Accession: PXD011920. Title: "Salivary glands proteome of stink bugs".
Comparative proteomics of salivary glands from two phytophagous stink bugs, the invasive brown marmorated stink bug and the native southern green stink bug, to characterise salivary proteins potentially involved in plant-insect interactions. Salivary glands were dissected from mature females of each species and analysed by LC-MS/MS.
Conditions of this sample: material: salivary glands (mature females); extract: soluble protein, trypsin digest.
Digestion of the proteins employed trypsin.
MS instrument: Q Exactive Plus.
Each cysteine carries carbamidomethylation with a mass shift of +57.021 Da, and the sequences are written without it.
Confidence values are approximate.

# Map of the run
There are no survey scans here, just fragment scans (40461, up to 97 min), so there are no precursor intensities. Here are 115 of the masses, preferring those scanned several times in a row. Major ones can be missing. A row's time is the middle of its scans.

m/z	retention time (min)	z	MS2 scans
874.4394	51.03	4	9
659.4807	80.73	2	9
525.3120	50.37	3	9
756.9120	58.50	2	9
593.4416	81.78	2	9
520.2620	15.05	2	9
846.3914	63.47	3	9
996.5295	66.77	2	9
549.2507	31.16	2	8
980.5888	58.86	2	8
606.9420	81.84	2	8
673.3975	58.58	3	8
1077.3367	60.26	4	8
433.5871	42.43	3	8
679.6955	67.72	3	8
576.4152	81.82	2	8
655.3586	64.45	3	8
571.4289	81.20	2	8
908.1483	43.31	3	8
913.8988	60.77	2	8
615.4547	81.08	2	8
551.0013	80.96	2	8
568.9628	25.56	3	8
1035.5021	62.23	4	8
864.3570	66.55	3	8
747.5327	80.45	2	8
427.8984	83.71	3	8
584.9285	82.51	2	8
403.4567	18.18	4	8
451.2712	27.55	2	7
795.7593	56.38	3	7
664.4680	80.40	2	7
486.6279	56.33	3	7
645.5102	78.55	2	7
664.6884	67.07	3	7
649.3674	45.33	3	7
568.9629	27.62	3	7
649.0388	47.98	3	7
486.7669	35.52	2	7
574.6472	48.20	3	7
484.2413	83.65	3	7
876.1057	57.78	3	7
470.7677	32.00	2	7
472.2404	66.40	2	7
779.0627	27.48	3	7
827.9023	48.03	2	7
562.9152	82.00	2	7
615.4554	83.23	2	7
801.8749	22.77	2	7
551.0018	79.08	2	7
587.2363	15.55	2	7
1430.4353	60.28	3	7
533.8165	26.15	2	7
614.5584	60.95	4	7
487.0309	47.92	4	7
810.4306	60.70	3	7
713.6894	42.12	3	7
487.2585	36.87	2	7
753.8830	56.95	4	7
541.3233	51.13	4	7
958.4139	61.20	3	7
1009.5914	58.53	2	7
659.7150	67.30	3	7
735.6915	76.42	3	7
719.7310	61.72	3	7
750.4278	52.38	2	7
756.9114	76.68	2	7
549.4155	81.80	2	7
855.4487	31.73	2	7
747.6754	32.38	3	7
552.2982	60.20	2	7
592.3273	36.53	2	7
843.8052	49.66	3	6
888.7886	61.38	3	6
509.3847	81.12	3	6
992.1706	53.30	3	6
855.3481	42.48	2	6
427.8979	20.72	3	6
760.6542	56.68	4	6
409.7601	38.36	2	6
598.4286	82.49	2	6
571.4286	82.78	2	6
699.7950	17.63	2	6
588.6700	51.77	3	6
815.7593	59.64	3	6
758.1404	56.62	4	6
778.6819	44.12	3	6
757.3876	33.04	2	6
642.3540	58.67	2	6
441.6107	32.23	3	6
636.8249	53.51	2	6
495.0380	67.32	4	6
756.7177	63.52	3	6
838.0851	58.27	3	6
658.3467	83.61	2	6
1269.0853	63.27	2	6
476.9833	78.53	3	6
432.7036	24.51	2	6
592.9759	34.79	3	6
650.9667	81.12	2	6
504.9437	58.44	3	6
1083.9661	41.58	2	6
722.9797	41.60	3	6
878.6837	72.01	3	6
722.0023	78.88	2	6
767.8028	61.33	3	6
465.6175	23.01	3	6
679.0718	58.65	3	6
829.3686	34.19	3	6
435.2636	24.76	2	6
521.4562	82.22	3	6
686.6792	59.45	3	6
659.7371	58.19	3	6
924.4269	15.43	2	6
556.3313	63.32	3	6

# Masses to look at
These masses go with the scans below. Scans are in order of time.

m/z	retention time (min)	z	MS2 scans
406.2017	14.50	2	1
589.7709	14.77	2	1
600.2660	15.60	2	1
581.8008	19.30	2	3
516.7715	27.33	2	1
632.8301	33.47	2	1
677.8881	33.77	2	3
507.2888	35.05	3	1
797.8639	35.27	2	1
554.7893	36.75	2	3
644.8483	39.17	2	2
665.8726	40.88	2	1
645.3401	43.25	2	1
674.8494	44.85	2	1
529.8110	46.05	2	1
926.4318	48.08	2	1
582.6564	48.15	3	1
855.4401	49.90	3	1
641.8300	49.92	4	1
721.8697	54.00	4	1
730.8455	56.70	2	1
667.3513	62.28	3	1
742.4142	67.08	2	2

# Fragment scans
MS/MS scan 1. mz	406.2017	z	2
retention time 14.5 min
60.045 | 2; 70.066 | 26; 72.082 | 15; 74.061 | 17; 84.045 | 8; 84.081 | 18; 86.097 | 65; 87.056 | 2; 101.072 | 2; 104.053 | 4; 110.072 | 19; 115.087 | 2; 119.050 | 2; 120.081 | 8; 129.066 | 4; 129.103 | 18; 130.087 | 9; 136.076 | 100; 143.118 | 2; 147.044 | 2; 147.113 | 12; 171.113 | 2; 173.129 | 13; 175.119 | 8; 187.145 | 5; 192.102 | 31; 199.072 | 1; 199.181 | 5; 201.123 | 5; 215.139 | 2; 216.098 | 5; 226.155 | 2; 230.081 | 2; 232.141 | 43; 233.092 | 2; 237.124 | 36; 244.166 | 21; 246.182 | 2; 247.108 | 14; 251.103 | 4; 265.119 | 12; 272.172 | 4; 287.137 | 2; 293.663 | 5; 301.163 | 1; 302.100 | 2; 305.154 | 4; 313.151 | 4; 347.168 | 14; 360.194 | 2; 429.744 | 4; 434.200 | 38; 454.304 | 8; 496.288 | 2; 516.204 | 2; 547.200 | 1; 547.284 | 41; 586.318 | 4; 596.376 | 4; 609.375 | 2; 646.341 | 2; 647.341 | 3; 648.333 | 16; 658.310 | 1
Peptide: no reliable match

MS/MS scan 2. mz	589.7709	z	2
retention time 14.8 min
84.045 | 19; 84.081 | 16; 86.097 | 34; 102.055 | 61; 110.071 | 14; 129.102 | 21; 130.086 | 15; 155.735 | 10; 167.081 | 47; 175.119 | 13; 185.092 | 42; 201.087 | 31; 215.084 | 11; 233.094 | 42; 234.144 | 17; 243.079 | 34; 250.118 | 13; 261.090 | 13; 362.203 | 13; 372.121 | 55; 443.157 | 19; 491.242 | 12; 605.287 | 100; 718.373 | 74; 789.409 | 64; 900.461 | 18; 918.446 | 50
Peptide: EMEAINEQSK
Confidence in the match: 0.99
Annotation:
84.045 → imm. E-H2O
84.081 → imm. K-NH3
86.097 → imm. L/I
102.055 → a1
129.102 → y1-H2O
130.086 → y1-NH3
201.087 → int(EA)
233.094 → a2
234.144 → y2
243.079 → b2-H2O
261.090 → b2
362.203 → y3
372.121 → b3-H2O
443.157 → b4-H2O
491.242 → y4
605.287 → y5
718.373 → y6
789.409 → y7
918.446 → y8

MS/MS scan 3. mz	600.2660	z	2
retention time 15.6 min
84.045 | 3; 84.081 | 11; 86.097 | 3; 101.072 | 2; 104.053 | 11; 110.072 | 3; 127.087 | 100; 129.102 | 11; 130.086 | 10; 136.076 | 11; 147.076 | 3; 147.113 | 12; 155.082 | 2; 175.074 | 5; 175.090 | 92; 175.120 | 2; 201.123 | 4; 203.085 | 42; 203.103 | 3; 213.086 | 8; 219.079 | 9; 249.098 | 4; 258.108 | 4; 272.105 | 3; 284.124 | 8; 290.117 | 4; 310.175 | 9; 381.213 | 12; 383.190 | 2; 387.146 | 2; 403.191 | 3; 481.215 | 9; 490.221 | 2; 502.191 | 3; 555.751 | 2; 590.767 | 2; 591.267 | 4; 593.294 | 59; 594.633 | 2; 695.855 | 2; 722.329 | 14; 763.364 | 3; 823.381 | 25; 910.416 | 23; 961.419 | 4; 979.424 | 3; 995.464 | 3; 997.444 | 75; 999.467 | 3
Peptide: AMSSTEPDAYK
Confidence in the match: 0.99
Annotation:
84.045 → imm. E-H2O
84.081 → imm. K-NH3
104.053 → imm. M
129.102 → y1-H2O
130.086 → y1-NH3
136.076 → imm. Y
147.113 → y1
175.090 → a2
203.085 → b2
213.086 → int(PD)
219.079 → int(MS)
272.105 → b3-H2O
284.124 → int(PDA)
290.117 → b3
310.175 → y2
381.213 → y3
403.191 → y7-H2O^2
490.221 → y9-H2O^2
593.294 → y5
722.329 → y6
823.381 → y7
910.416 → y8
997.444 → y9

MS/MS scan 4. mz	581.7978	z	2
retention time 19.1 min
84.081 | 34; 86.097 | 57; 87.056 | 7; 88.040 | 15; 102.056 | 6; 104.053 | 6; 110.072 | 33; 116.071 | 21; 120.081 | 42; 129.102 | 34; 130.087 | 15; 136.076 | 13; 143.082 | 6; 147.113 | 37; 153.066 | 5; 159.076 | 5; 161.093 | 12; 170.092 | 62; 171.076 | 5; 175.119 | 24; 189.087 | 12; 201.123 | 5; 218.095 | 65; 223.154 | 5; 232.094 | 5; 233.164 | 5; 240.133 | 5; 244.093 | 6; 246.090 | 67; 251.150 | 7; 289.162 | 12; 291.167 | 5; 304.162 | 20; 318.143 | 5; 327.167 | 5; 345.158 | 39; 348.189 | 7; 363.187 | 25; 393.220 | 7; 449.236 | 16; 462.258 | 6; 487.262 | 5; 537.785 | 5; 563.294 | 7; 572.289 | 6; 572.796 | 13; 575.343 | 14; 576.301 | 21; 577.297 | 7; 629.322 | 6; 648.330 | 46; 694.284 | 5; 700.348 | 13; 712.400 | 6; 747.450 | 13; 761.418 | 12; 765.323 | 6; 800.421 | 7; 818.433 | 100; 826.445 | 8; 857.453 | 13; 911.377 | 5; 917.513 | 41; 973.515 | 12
Peptide: NMVGIAQTGSGK
Confidence in the match: 0.99
Annotation:
84.081 → imm. K-NH3
86.097 → imm. L/I
87.056 → a1
104.053 → imm. M
129.102 → y1-H2O
130.087 → y1-NH3
147.113 → y1
159.076 → int(TG)
218.095 → a2
246.090 → b2
291.167 → y3
345.158 → b3
348.189 → y4
449.236 → y5
572.796 → precursor-H2O^2
577.297 → y6
648.330 → y7
761.418 → y8
800.421 → y9-H2O
818.433 → y9
917.513 → y10

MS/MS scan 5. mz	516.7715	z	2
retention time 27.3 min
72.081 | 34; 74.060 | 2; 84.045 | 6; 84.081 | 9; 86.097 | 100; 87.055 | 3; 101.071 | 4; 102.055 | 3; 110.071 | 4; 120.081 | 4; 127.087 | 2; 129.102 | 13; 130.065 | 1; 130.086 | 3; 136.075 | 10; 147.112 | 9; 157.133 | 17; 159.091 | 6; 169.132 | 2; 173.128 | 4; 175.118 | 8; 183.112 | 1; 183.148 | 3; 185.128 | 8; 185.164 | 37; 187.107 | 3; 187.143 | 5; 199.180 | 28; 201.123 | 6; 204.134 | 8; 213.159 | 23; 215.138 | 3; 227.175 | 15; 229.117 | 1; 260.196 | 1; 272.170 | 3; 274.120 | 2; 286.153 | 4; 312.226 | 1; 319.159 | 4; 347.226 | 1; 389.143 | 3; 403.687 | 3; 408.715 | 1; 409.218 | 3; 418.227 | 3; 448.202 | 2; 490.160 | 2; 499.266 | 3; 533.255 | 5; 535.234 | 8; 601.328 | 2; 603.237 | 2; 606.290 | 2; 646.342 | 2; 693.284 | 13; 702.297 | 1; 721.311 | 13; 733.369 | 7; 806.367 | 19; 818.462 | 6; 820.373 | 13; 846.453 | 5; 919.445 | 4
Peptide: VLVWSDEGK
Confidence in the match: 0.90
Annotation:
72.081 → imm. V
84.045 → imm. E-H2O
84.081 → imm. K-NH3
86.097 → imm. L/I
102.055 → imm. E
129.102 → y1-H2O
130.086 → y1-NH3
147.112 → y1
159.091 → imm. W
185.164 → a2
187.107 → y2-NH3
204.134 → y2
213.159 → b2
274.120 → int(WS)
286.153 → int(VW)
312.226 → b3
389.143 → int(WSD)
448.202 → y4
535.234 → y5
721.311 → y6

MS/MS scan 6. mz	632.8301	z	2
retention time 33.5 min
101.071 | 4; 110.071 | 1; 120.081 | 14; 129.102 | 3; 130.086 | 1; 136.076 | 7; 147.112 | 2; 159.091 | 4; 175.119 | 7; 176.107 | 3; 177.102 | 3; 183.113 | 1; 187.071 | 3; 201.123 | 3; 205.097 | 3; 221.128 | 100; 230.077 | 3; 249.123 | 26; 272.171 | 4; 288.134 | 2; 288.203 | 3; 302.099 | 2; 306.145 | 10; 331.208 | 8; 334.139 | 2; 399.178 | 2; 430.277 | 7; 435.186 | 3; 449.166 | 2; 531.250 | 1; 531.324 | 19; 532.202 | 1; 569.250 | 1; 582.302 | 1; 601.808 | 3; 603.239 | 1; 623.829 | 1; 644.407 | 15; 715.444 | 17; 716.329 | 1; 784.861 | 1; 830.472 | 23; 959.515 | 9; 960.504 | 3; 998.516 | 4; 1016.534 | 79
Peptide: none found

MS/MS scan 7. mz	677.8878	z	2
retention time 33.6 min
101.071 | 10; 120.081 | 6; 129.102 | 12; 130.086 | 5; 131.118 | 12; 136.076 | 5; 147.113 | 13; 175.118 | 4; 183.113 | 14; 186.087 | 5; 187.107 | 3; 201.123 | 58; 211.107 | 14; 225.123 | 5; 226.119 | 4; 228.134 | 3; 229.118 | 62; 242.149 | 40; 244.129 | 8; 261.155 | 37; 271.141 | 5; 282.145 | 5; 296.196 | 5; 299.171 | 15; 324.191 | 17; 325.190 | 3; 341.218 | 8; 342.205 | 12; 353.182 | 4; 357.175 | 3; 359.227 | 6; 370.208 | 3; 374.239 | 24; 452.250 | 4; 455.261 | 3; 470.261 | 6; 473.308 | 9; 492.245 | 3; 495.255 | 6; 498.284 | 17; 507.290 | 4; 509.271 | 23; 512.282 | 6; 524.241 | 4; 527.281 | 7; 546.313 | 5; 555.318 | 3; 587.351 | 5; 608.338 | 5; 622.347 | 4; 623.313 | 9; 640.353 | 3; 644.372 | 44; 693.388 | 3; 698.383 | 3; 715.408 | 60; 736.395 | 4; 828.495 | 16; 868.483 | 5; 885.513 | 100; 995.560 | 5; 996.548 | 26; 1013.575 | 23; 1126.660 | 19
Peptide: unknown

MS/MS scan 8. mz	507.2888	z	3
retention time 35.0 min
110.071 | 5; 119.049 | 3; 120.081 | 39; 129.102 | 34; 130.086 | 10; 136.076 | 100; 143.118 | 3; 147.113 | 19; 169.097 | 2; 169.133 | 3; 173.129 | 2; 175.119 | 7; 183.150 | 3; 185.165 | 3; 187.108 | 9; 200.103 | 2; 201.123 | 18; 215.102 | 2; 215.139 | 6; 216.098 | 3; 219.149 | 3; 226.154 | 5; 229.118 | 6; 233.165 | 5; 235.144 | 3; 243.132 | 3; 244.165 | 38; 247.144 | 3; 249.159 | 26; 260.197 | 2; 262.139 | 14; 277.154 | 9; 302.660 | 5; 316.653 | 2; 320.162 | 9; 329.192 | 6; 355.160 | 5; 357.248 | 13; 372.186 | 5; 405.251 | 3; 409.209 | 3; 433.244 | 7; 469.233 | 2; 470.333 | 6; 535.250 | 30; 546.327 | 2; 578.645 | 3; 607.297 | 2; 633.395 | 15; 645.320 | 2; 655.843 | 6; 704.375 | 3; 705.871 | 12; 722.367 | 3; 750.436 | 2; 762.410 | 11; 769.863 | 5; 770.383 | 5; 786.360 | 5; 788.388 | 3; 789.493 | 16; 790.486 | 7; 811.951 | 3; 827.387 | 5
Peptide: NEKYPVGVYILPK
Confidence in the match: 0.99
Annotation:
129.102 → y1-H2O
130.086 → y1-NH3
136.076 → imm. Y
147.113 → y1
216.098 → a2
226.154 → y2-H2O
244.165 → y2
249.159 → int(YI-CO)
277.154 → int(YI)
316.653 → b5^2
320.162 → int(GVY)
355.160 → b3-NH3
357.248 → y3
372.186 → b3
433.244 → int(GVYI)
470.333 → y4
535.250 → b4
633.395 → y5
770.383 → b7-H2O
788.388 → b7
789.493 → y7

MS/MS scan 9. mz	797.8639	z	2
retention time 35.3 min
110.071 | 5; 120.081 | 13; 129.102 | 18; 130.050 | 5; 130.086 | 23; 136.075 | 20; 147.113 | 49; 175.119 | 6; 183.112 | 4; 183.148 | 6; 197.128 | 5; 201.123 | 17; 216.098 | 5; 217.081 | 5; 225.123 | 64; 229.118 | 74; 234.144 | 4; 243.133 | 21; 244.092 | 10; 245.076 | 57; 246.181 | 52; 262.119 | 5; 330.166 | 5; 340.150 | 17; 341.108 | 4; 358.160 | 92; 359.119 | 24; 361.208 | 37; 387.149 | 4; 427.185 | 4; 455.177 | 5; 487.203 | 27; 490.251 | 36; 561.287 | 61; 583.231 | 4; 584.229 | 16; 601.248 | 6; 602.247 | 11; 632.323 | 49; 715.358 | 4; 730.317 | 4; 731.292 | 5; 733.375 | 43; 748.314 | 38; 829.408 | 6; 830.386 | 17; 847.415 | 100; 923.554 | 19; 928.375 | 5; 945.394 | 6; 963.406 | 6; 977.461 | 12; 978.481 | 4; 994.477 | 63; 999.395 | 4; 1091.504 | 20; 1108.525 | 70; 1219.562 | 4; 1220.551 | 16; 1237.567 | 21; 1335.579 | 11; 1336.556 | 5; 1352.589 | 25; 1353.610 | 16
Peptide: (+42.01)-SLDENFNTAAEDVK
Confidence in the match: 0.99
Annotation:
120.081 → imm. F
129.102 → y1-H2O
130.050 → b1
130.086 → y1-NH3
147.113 → y1
201.123 → int(LD-CO)
216.098 → int(NT)
217.081 → int(DE-CO)
225.123 → b2-H2O
229.118 → int(LD)
243.133 → b2
244.092 → int(EN)
245.076 → int(DE)
246.181 → y2
262.119 → int(NF)
330.166 → a3
340.150 → b3-H2O
341.108 → int(DEN-H2O)
358.160 → b3
359.119 → int(DEN)
361.208 → y3
387.149 → int(AAED)
487.203 → b4
490.251 → y4
561.287 → y5
583.231 → b5-H2O
601.248 → b5
632.323 → y6
715.358 → y7-H2O
731.292 → b6-NH3
733.375 → y7
748.314 → b6
829.408 → y8-H2O
830.386 → y8-NH3
847.415 → y8
945.394 → b8-H2O
963.406 → b8
977.461 → y9-NH3
994.477 → y9
1091.504 → y10-NH3
1108.525 → y10
1219.562 → y11-H2O
1220.551 → y11-NH3
1237.567 → y11
1335.579 → y12-NH3
1352.589 → y12

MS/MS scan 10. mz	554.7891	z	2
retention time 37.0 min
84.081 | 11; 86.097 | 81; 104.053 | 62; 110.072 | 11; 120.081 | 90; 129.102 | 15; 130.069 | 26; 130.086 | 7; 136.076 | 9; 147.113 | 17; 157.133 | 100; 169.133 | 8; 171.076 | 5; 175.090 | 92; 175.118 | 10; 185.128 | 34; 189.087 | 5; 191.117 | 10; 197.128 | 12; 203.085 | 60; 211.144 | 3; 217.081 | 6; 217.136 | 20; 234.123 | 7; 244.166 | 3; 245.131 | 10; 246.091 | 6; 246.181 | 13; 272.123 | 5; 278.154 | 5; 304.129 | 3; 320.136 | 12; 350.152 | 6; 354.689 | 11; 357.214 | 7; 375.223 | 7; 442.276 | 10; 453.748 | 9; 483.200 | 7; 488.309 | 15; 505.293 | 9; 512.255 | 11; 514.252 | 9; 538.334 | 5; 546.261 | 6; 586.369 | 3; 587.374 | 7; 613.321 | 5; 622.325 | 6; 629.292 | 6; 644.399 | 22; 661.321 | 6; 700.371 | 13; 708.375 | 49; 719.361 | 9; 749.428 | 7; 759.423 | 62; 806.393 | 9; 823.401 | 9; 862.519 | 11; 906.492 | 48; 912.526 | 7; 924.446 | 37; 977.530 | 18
Peptide: MAFN(+0.98)GVLEVK
Confidence in the match: 0.99
Annotation:
84.081 → imm. K-NH3
86.097 → imm. L/I
104.053 → imm. M
120.081 → imm. F
129.102 → y1-H2O
130.086 → y1-NH3
147.113 → y1
175.090 → a2
203.085 → b2
246.181 → y2
272.123 → int(N(+0.98)GV)
350.152 → b3
357.214 → y3-H2O
375.223 → y3
453.748 → y8^2
488.309 → y4
587.374 → y5
644.399 → y6
759.423 → y7
906.492 → y8
977.530 → y9

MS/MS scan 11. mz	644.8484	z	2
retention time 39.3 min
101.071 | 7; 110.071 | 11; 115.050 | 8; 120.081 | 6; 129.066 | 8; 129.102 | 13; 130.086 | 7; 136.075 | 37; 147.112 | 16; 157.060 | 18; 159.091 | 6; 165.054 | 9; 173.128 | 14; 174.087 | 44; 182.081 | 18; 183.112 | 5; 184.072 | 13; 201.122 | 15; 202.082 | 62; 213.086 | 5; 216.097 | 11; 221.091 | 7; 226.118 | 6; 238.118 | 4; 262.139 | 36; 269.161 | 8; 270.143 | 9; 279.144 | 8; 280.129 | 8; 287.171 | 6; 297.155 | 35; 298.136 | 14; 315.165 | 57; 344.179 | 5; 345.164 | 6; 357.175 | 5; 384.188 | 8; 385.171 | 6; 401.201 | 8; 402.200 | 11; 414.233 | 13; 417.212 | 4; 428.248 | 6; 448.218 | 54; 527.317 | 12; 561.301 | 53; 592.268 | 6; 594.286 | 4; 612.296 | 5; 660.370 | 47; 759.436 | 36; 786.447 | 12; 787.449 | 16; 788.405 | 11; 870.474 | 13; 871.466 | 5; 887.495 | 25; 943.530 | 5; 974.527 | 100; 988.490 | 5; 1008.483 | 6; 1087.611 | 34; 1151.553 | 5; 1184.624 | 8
Peptide: NSLSQVVLWDK
Confidence in the match: 0.99
Annotation:
101.071 → imm. Q
129.102 → y1-H2O
130.086 → y1-NH3
147.112 → y1
159.091 → imm. W
173.128 → int(SL-CO)
174.087 → a2
183.112 → int(SL-H2O)
184.072 → b2-H2O
201.122 → int(SL)
202.082 → b2
216.097 → int(SQ)
262.139 → y2
287.171 → a3
297.155 → b3-H2O
298.136 → b3-NH3
315.165 → b3
384.188 → b4-H2O
385.171 → b4-NH3
402.200 → b4
414.233 → int(SQVV)
428.248 → int(LSQV)
448.218 → y3
561.301 → y4
612.296 → b6-NH3
660.370 → y5
759.436 → y6
870.474 → y7-NH3
887.495 → y7
974.527 → y8
1087.611 → y9

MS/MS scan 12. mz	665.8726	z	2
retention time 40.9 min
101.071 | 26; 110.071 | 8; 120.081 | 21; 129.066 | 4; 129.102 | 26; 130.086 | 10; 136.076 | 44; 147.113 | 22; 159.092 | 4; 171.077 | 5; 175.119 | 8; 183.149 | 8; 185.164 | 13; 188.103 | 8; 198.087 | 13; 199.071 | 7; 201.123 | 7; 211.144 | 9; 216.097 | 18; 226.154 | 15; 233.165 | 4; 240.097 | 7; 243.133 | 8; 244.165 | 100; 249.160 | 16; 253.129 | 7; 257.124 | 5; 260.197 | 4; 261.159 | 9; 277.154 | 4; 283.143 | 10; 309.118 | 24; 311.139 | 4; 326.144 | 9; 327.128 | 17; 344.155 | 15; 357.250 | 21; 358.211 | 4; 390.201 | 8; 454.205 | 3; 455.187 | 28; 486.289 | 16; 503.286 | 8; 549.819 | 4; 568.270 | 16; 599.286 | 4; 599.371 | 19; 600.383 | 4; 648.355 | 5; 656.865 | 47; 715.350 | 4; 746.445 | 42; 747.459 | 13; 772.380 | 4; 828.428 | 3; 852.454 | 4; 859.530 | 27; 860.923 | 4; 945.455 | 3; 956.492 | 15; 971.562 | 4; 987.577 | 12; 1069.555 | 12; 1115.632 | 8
Peptide: QSQQLFLELPK
Confidence in the match: 0.99
Annotation:
101.071 → a1
120.081 → imm. F
129.102 → y1-H2O
130.086 → y1-NH3
147.113 → y1
183.149 → int(LP-CO)
188.103 → a2
198.087 → b2-H2O
199.071 → b2-NH3
211.144 → int(LP)
216.097 → b2
226.154 → y2-H2O
233.165 → int(LF-CO)
243.133 → int(LE)
244.165 → y2
257.124 → int(QQ)
261.159 → int(LF)
326.144 → b3-H2O
327.128 → b3-NH3
344.155 → b3
357.250 → y3
390.201 → int(FLE)
454.205 → b4-H2O
455.187 → b4-NH3
486.289 → y4
503.286 → int(LFLE)
549.819 → y9-NH3^2
568.270 → b5-NH3
599.371 → y5
656.865 → precursor-H2O^2
715.350 → b6-NH3
746.445 → y6
828.428 → b7-NH3
859.530 → y7
956.492 → b8-H2O
987.577 → y8
1069.555 → b9-H2O
1115.632 → y9

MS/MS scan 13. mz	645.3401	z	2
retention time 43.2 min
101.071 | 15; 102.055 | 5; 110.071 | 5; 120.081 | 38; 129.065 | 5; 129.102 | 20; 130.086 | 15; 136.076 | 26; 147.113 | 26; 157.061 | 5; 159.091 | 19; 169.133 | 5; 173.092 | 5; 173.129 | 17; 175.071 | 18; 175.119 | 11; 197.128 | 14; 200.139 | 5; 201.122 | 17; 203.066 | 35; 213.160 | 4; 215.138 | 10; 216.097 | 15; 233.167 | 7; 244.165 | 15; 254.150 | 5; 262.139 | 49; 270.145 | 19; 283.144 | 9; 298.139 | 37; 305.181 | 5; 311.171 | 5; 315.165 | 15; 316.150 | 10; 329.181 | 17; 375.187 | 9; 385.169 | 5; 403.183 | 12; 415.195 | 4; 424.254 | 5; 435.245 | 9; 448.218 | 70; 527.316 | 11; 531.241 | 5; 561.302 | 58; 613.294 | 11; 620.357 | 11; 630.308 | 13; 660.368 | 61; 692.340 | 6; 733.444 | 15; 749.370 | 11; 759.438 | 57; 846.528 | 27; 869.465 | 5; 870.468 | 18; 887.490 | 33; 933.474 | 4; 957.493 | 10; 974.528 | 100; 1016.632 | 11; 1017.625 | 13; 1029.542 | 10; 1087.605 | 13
Against scan 11, the neutral mass is about 0.98 Da heavier. The peaks in common include scan 11's y2, y3, y4, y5, y6, y7, y8 and y9. Shifted by that mass: that scan's b2 to 203.066, b3 to 316.150, b4 to 403.183.
Peptide: N(+0.98)SLSQVVLWDK
Confidence in the match: 0.98
Annotation:
101.071 → imm. Q
129.102 → y1-H2O
130.086 → y1-NH3
147.113 → y1
159.091 → imm. W
173.129 → int(SL-CO)
175.071 → a2
201.122 → int(SL)
203.066 → b2
213.160 → int(VL)
216.097 → int(SQ)
262.139 → y2
298.139 → b3-H2O
311.171 → int(LSQ-H2O)
315.165 → int(SQV)
316.150 → b3
329.181 → int(LSQ)
375.187 → a4
385.169 → b4-H2O
403.183 → b4
415.195 → int(LWD)
435.245 → y7-H2O^2
448.218 → y3
531.241 → b5
561.302 → y4
630.308 → b6
660.368 → y5
759.438 → y6
870.468 → y7-NH3
887.490 → y7
957.493 → y8-NH3
974.528 → y8
1087.605 → y9

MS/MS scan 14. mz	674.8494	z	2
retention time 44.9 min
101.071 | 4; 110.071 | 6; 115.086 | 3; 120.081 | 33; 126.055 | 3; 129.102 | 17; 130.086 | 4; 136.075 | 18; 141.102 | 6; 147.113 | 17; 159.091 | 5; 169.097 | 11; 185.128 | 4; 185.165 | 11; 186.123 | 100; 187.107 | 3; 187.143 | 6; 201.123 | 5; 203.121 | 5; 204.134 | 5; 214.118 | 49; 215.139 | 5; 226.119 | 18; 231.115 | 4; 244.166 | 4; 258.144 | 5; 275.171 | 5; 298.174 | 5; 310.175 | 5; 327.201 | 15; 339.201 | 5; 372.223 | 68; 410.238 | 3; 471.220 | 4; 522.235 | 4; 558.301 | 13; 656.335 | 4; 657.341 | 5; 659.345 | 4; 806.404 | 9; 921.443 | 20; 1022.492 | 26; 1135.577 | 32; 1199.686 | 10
Peptide: NVLTDFTWPQK
Confidence in the match: 0.99
Annotation:
101.071 → imm. Q
120.081 → imm. F
129.102 → y1-H2O
130.086 → y1-NH3
147.113 → y1
159.091 → imm. W
186.123 → a2
187.143 → int(LT-CO)
214.118 → b2
215.139 → int(LT)
226.119 → int(PQ)
258.144 → y2-NH3
275.171 → y2
310.175 → b3-NH3
327.201 → b3
372.223 → y3
410.238 → b4-H2O
558.301 → y4
659.345 → y5
921.443 → y7
1022.492 → y8
1135.577 → y9

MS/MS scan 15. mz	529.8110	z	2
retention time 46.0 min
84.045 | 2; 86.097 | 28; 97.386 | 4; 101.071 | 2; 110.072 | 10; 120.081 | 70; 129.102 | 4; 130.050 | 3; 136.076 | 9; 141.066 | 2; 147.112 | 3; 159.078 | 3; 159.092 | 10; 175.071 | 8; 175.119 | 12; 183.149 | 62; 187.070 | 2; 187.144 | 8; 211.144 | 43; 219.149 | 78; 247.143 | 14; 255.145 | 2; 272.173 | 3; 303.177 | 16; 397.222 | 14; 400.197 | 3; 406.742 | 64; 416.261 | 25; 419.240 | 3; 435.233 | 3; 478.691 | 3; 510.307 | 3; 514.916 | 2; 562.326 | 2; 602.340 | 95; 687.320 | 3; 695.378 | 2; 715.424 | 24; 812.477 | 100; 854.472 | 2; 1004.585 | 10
Peptide: FVPLWIGAR
Confidence in the match: 0.99
Annotation:
86.097 → imm. L/I
120.081 → imm. F
159.092 → imm. W
175.119 → y1
183.149 → int(PL-CO)
211.144 → int(PL)
219.149 → a2
247.143 → b2
303.177 → y3
397.222 → int(PLW)
406.742 → y7^2
416.261 → y4
510.307 → int(PLWI)
602.340 → y5
715.424 → y6
812.477 → y7

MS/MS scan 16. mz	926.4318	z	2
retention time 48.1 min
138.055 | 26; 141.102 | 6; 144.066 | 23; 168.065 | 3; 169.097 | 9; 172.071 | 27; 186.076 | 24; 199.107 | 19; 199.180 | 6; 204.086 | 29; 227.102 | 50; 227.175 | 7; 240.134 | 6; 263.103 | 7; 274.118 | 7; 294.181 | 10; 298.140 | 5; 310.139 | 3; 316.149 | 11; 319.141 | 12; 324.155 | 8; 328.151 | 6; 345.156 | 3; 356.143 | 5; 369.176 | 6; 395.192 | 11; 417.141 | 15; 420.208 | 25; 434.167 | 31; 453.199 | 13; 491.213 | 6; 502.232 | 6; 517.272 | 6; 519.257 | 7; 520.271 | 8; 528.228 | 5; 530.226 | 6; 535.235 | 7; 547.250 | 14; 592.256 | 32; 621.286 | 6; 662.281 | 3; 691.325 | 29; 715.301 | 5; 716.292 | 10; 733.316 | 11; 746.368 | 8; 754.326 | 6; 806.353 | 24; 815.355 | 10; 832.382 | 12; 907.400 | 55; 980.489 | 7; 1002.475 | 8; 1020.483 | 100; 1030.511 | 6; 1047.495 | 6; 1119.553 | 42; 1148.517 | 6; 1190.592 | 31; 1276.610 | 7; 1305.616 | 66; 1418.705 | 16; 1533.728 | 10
Peptide: GNFDIDAVLTDVGDGSEK
Confidence in the match: 0.99
Annotation:
172.071 → b2
263.103 → int(FD)
298.140 → int(TDV-H2O)
316.149 → int(TDV)
319.141 → b3
417.141 → b4-NH3
420.208 → y4
434.167 → b4
491.213 → int(FDID)
502.232 → y10-NH3^2
519.257 → a5
530.226 → b5-NH3
535.235 → y5
547.250 → b5
592.256 → y6
662.281 → b6
691.325 → y7
715.301 → b7-H2O
716.292 → b7-NH3
733.316 → b7
806.353 → y8
815.355 → b8-NH3
832.382 → b8
907.400 → y9
1002.475 → y10-H2O
1020.483 → y10
1119.553 → y11
1190.592 → y12
1305.616 → y13
1418.705 → y14
1533.728 → y15

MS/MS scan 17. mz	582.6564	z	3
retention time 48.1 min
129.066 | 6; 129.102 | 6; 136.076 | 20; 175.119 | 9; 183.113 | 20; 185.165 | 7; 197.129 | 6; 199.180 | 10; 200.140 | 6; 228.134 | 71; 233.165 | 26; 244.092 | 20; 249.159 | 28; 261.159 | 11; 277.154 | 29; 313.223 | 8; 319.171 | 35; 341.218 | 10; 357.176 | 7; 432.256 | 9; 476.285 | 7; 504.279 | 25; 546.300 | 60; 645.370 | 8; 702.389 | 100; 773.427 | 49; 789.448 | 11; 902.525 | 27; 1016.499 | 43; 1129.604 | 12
Peptide: GAVLYIINEAGVNLGSR
Confidence in the match: 0.99
Annotation:
129.066 → b2
136.076 → imm. Y
175.119 → y1
200.140 → a3
228.134 → b3
244.092 → int(NE)
249.159 → int(LY-CO)
277.154 → int(LY)
313.223 → a4
319.171 → y3
341.218 → b4
357.176 → int(INE)
432.256 → y4
476.285 → a5
504.279 → b5
546.300 → y5
645.370 → y6
702.389 → y7
773.427 → y8
1016.499 → y10
1129.604 → y11

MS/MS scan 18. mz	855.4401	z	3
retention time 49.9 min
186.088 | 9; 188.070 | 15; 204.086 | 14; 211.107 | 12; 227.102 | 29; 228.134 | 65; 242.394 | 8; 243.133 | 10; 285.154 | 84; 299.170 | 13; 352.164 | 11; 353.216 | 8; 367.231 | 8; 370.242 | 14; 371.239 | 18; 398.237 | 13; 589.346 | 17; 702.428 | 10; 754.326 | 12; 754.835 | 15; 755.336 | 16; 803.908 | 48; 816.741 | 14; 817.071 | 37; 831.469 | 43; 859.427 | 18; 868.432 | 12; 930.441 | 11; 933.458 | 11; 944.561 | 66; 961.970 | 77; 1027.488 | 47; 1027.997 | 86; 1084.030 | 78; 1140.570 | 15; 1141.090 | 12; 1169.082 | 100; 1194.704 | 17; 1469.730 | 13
Peptide: VQGILMGMQHCDHIIEIAFPVR
Confidence in the match: 0.99
Annotation:
186.088 → int(QG)
211.107 → b2-NH3
228.134 → b2
243.133 → int(IE)
285.154 → b3
299.170 → int(QGI)
370.242 → a4
371.239 → y3
398.237 → b4
589.346 → y5
702.428 → y6
754.326 → b13^2
754.835 → b13^2+i
755.336 → b13^2+2i
803.908 → y13^2
831.469 → y7
859.427 → y14-NH3^2
933.458 → y15^2
944.561 → y8
961.970 → y16^2
1027.488 → y17^2
1027.997 → y17^2+i
1084.030 → y18^2
1140.570 → y19^2
1169.082 → y20^2
1194.704 → y10

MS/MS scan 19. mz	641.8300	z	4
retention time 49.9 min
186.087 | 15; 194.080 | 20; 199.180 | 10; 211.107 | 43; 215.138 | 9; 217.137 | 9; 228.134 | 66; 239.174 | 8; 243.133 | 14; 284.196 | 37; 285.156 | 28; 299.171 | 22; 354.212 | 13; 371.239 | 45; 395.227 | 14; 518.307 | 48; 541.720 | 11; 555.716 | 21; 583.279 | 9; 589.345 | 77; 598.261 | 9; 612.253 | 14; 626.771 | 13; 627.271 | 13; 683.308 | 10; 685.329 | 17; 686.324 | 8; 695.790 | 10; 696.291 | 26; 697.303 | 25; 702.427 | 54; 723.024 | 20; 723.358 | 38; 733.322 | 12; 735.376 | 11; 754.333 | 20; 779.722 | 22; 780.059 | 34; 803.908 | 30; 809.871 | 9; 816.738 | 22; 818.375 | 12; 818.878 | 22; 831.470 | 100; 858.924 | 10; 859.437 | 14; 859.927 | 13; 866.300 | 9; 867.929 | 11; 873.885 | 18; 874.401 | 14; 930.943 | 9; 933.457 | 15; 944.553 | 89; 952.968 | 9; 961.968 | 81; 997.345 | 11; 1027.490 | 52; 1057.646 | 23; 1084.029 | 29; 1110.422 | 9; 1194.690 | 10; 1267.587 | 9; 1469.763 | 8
Same neutral mass as scan 18, in a different charge state and at about the same time. The peaks in common include scan 18's y7, y8, y10, y13^2, y15^2, y16^2, y17^2 and y18^2.
Peptide: VQGILMGMQHCDHIIEIAFPVR
Confidence in the match: 0.99
Annotation:
186.087 → int(QG)
211.107 → b2-NH3
215.138 → int(IE-CO)
228.134 → b2
243.133 → int(IE)
284.196 → int(GIL)
285.156 → b3
299.171 → int(QGI)
354.212 → y3-NH3
371.239 → y3
518.307 → y4
589.345 → y5
685.329 → y17^3
702.427 → y6
723.024 → y18^3
723.358 → y18^3+i
735.376 → y12^2
754.333 → b13^2
779.722 → y20^3
780.059 → y20^3+i
803.908 → y13^2
831.470 → y7
867.929 → y14^2
933.457 → y15^2
944.553 → y8
952.968 → y16-H2O^2
961.968 → y16^2
1027.490 → y17^2
1057.646 → y9
1084.029 → y18^2
1194.690 → y10
1469.763 → y12

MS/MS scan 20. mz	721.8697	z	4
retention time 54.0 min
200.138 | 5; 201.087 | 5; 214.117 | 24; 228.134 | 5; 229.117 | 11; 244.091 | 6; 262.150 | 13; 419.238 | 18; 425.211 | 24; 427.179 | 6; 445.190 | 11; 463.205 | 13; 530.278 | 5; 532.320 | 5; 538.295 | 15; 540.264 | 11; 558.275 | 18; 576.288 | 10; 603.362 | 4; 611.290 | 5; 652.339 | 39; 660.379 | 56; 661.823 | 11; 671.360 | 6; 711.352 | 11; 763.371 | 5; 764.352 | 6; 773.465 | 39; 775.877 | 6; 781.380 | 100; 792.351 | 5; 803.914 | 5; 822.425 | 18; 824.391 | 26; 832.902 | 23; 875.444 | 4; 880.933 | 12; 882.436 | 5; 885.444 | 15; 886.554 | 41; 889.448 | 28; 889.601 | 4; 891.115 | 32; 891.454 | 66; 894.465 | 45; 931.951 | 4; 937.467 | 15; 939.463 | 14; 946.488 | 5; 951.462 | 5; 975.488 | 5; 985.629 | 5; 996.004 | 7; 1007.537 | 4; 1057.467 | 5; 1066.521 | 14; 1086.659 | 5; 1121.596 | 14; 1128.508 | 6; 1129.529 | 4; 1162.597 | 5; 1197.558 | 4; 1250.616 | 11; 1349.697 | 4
Peptide: NVPGGHNLFVQDKEVENLIENLYSR
Confidence in the match: 0.99
Annotation:
214.117 → b2
262.150 → y2
425.211 → b5
463.205 → int(PGGHN)
538.295 → y4
576.288 → int(PGGHNL)
652.339 → y5
763.371 → y6-H2O
764.352 → y6-NH3
781.380 → y6
803.914 → y13^2
882.436 → b16^2
891.115 → y23^3
891.454 → y23^3+i
894.465 → y7
939.463 → b17^2
996.004 → b18^2
1007.537 → y8
1121.596 → y9
1349.697 → y11
Apparently also in the isolation window: LVQLDSAIQMELWQEAYK, 3+, precursor 722.37. Ions: y6 824.391, y7 937.467, y8 1066.521, y9 1197.558

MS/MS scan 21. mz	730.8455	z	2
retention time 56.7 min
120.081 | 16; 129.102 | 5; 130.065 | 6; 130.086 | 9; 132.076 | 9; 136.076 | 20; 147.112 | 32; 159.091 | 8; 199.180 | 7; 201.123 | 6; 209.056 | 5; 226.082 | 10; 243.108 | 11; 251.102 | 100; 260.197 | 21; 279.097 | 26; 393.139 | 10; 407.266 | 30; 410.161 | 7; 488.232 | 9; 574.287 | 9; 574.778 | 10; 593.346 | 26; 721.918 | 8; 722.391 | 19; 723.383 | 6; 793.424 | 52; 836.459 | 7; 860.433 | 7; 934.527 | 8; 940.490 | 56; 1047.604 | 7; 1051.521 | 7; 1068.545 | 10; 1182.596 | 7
Peptide: DYNQFAEWFLK
Confidence in the match: 0.99
Annotation:
120.081 → imm. F
129.102 → y1-H2O
130.086 → y1-NH3
136.076 → imm. Y
147.112 → y1
159.091 → imm. W
243.108 → int(NQ)
251.102 → a2
260.197 → y2
279.097 → b2
393.139 → b3
407.266 → y3
593.346 → y4
722.391 → y5
793.424 → y6
940.490 → y7
1051.521 → y8-NH3
1068.545 → y8
1182.596 → y9

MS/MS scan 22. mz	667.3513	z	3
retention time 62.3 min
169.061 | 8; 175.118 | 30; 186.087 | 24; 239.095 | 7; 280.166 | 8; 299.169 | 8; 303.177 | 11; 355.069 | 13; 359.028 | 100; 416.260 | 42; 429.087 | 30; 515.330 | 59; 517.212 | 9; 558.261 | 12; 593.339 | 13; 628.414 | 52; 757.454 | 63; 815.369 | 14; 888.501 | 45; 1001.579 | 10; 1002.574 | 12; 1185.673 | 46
Peptide: GQIDQCIPSLMELVLQR
Confidence in the match: 0.99
Annotation:
169.061 → b2-NH3
175.118 → y1
186.087 → b2
299.169 → b3
303.177 → y2
416.260 → y3
515.330 → y4
558.261 → int(PSLME)
593.339 → y10^2
628.414 → y5
757.454 → y6
815.369 → b7
888.501 → y7
1001.579 → y8
1002.574 → y8+i
1185.673 → y10

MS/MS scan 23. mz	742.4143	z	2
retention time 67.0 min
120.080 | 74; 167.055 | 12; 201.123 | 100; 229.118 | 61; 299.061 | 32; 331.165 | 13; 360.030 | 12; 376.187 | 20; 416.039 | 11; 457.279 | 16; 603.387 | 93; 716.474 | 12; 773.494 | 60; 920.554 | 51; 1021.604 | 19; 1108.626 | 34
Peptide: DIFSTFGIPFLVK
Confidence in the match: 0.99
Annotation:
120.080 → imm. F
201.123 → a2
229.118 → b2
376.187 → b3
457.279 → int(PFLV)
603.387 → y5
716.474 → y6
773.494 → y7
920.554 → y8
1021.604 → y9
1108.626 → y10

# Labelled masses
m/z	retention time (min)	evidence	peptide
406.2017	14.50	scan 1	not assigned
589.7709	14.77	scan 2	EMEAINEQSK
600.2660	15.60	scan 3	AMSSTEPDAYK
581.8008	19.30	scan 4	NMVGIAQTGSGK
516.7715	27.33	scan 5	VLVWSDEGK
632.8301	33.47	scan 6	not assigned
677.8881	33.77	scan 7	not assigned
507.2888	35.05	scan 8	NEKYPVGVYILPK
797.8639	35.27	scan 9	(+42.01)-SLDENFNTAAEDVK
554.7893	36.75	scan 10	MAFN(+0.98)GVLEVK
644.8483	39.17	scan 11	NSLSQVVLWDK
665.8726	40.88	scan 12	QSQQLFLELPK
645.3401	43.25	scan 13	N(+0.98)SLSQVVLWDK
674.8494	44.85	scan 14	NVLTDFTWPQK
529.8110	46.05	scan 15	FVPLWIGAR
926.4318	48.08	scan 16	GNFDIDAVLTDVGDGSEK
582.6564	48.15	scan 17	GAVLYIINEAGVNLGSR
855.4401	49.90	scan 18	VQGILMGMQHCDHIIEIAFPVR
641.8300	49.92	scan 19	VQGILMGMQHCDHIIEIAFPVR
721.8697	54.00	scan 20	NVPGGHNLFVQDKEVENLIENLYSR
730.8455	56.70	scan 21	DYNQFAEWFLK
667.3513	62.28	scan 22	GQIDQCIPSLMELVLQR
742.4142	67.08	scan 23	DIFSTFGIPFLVK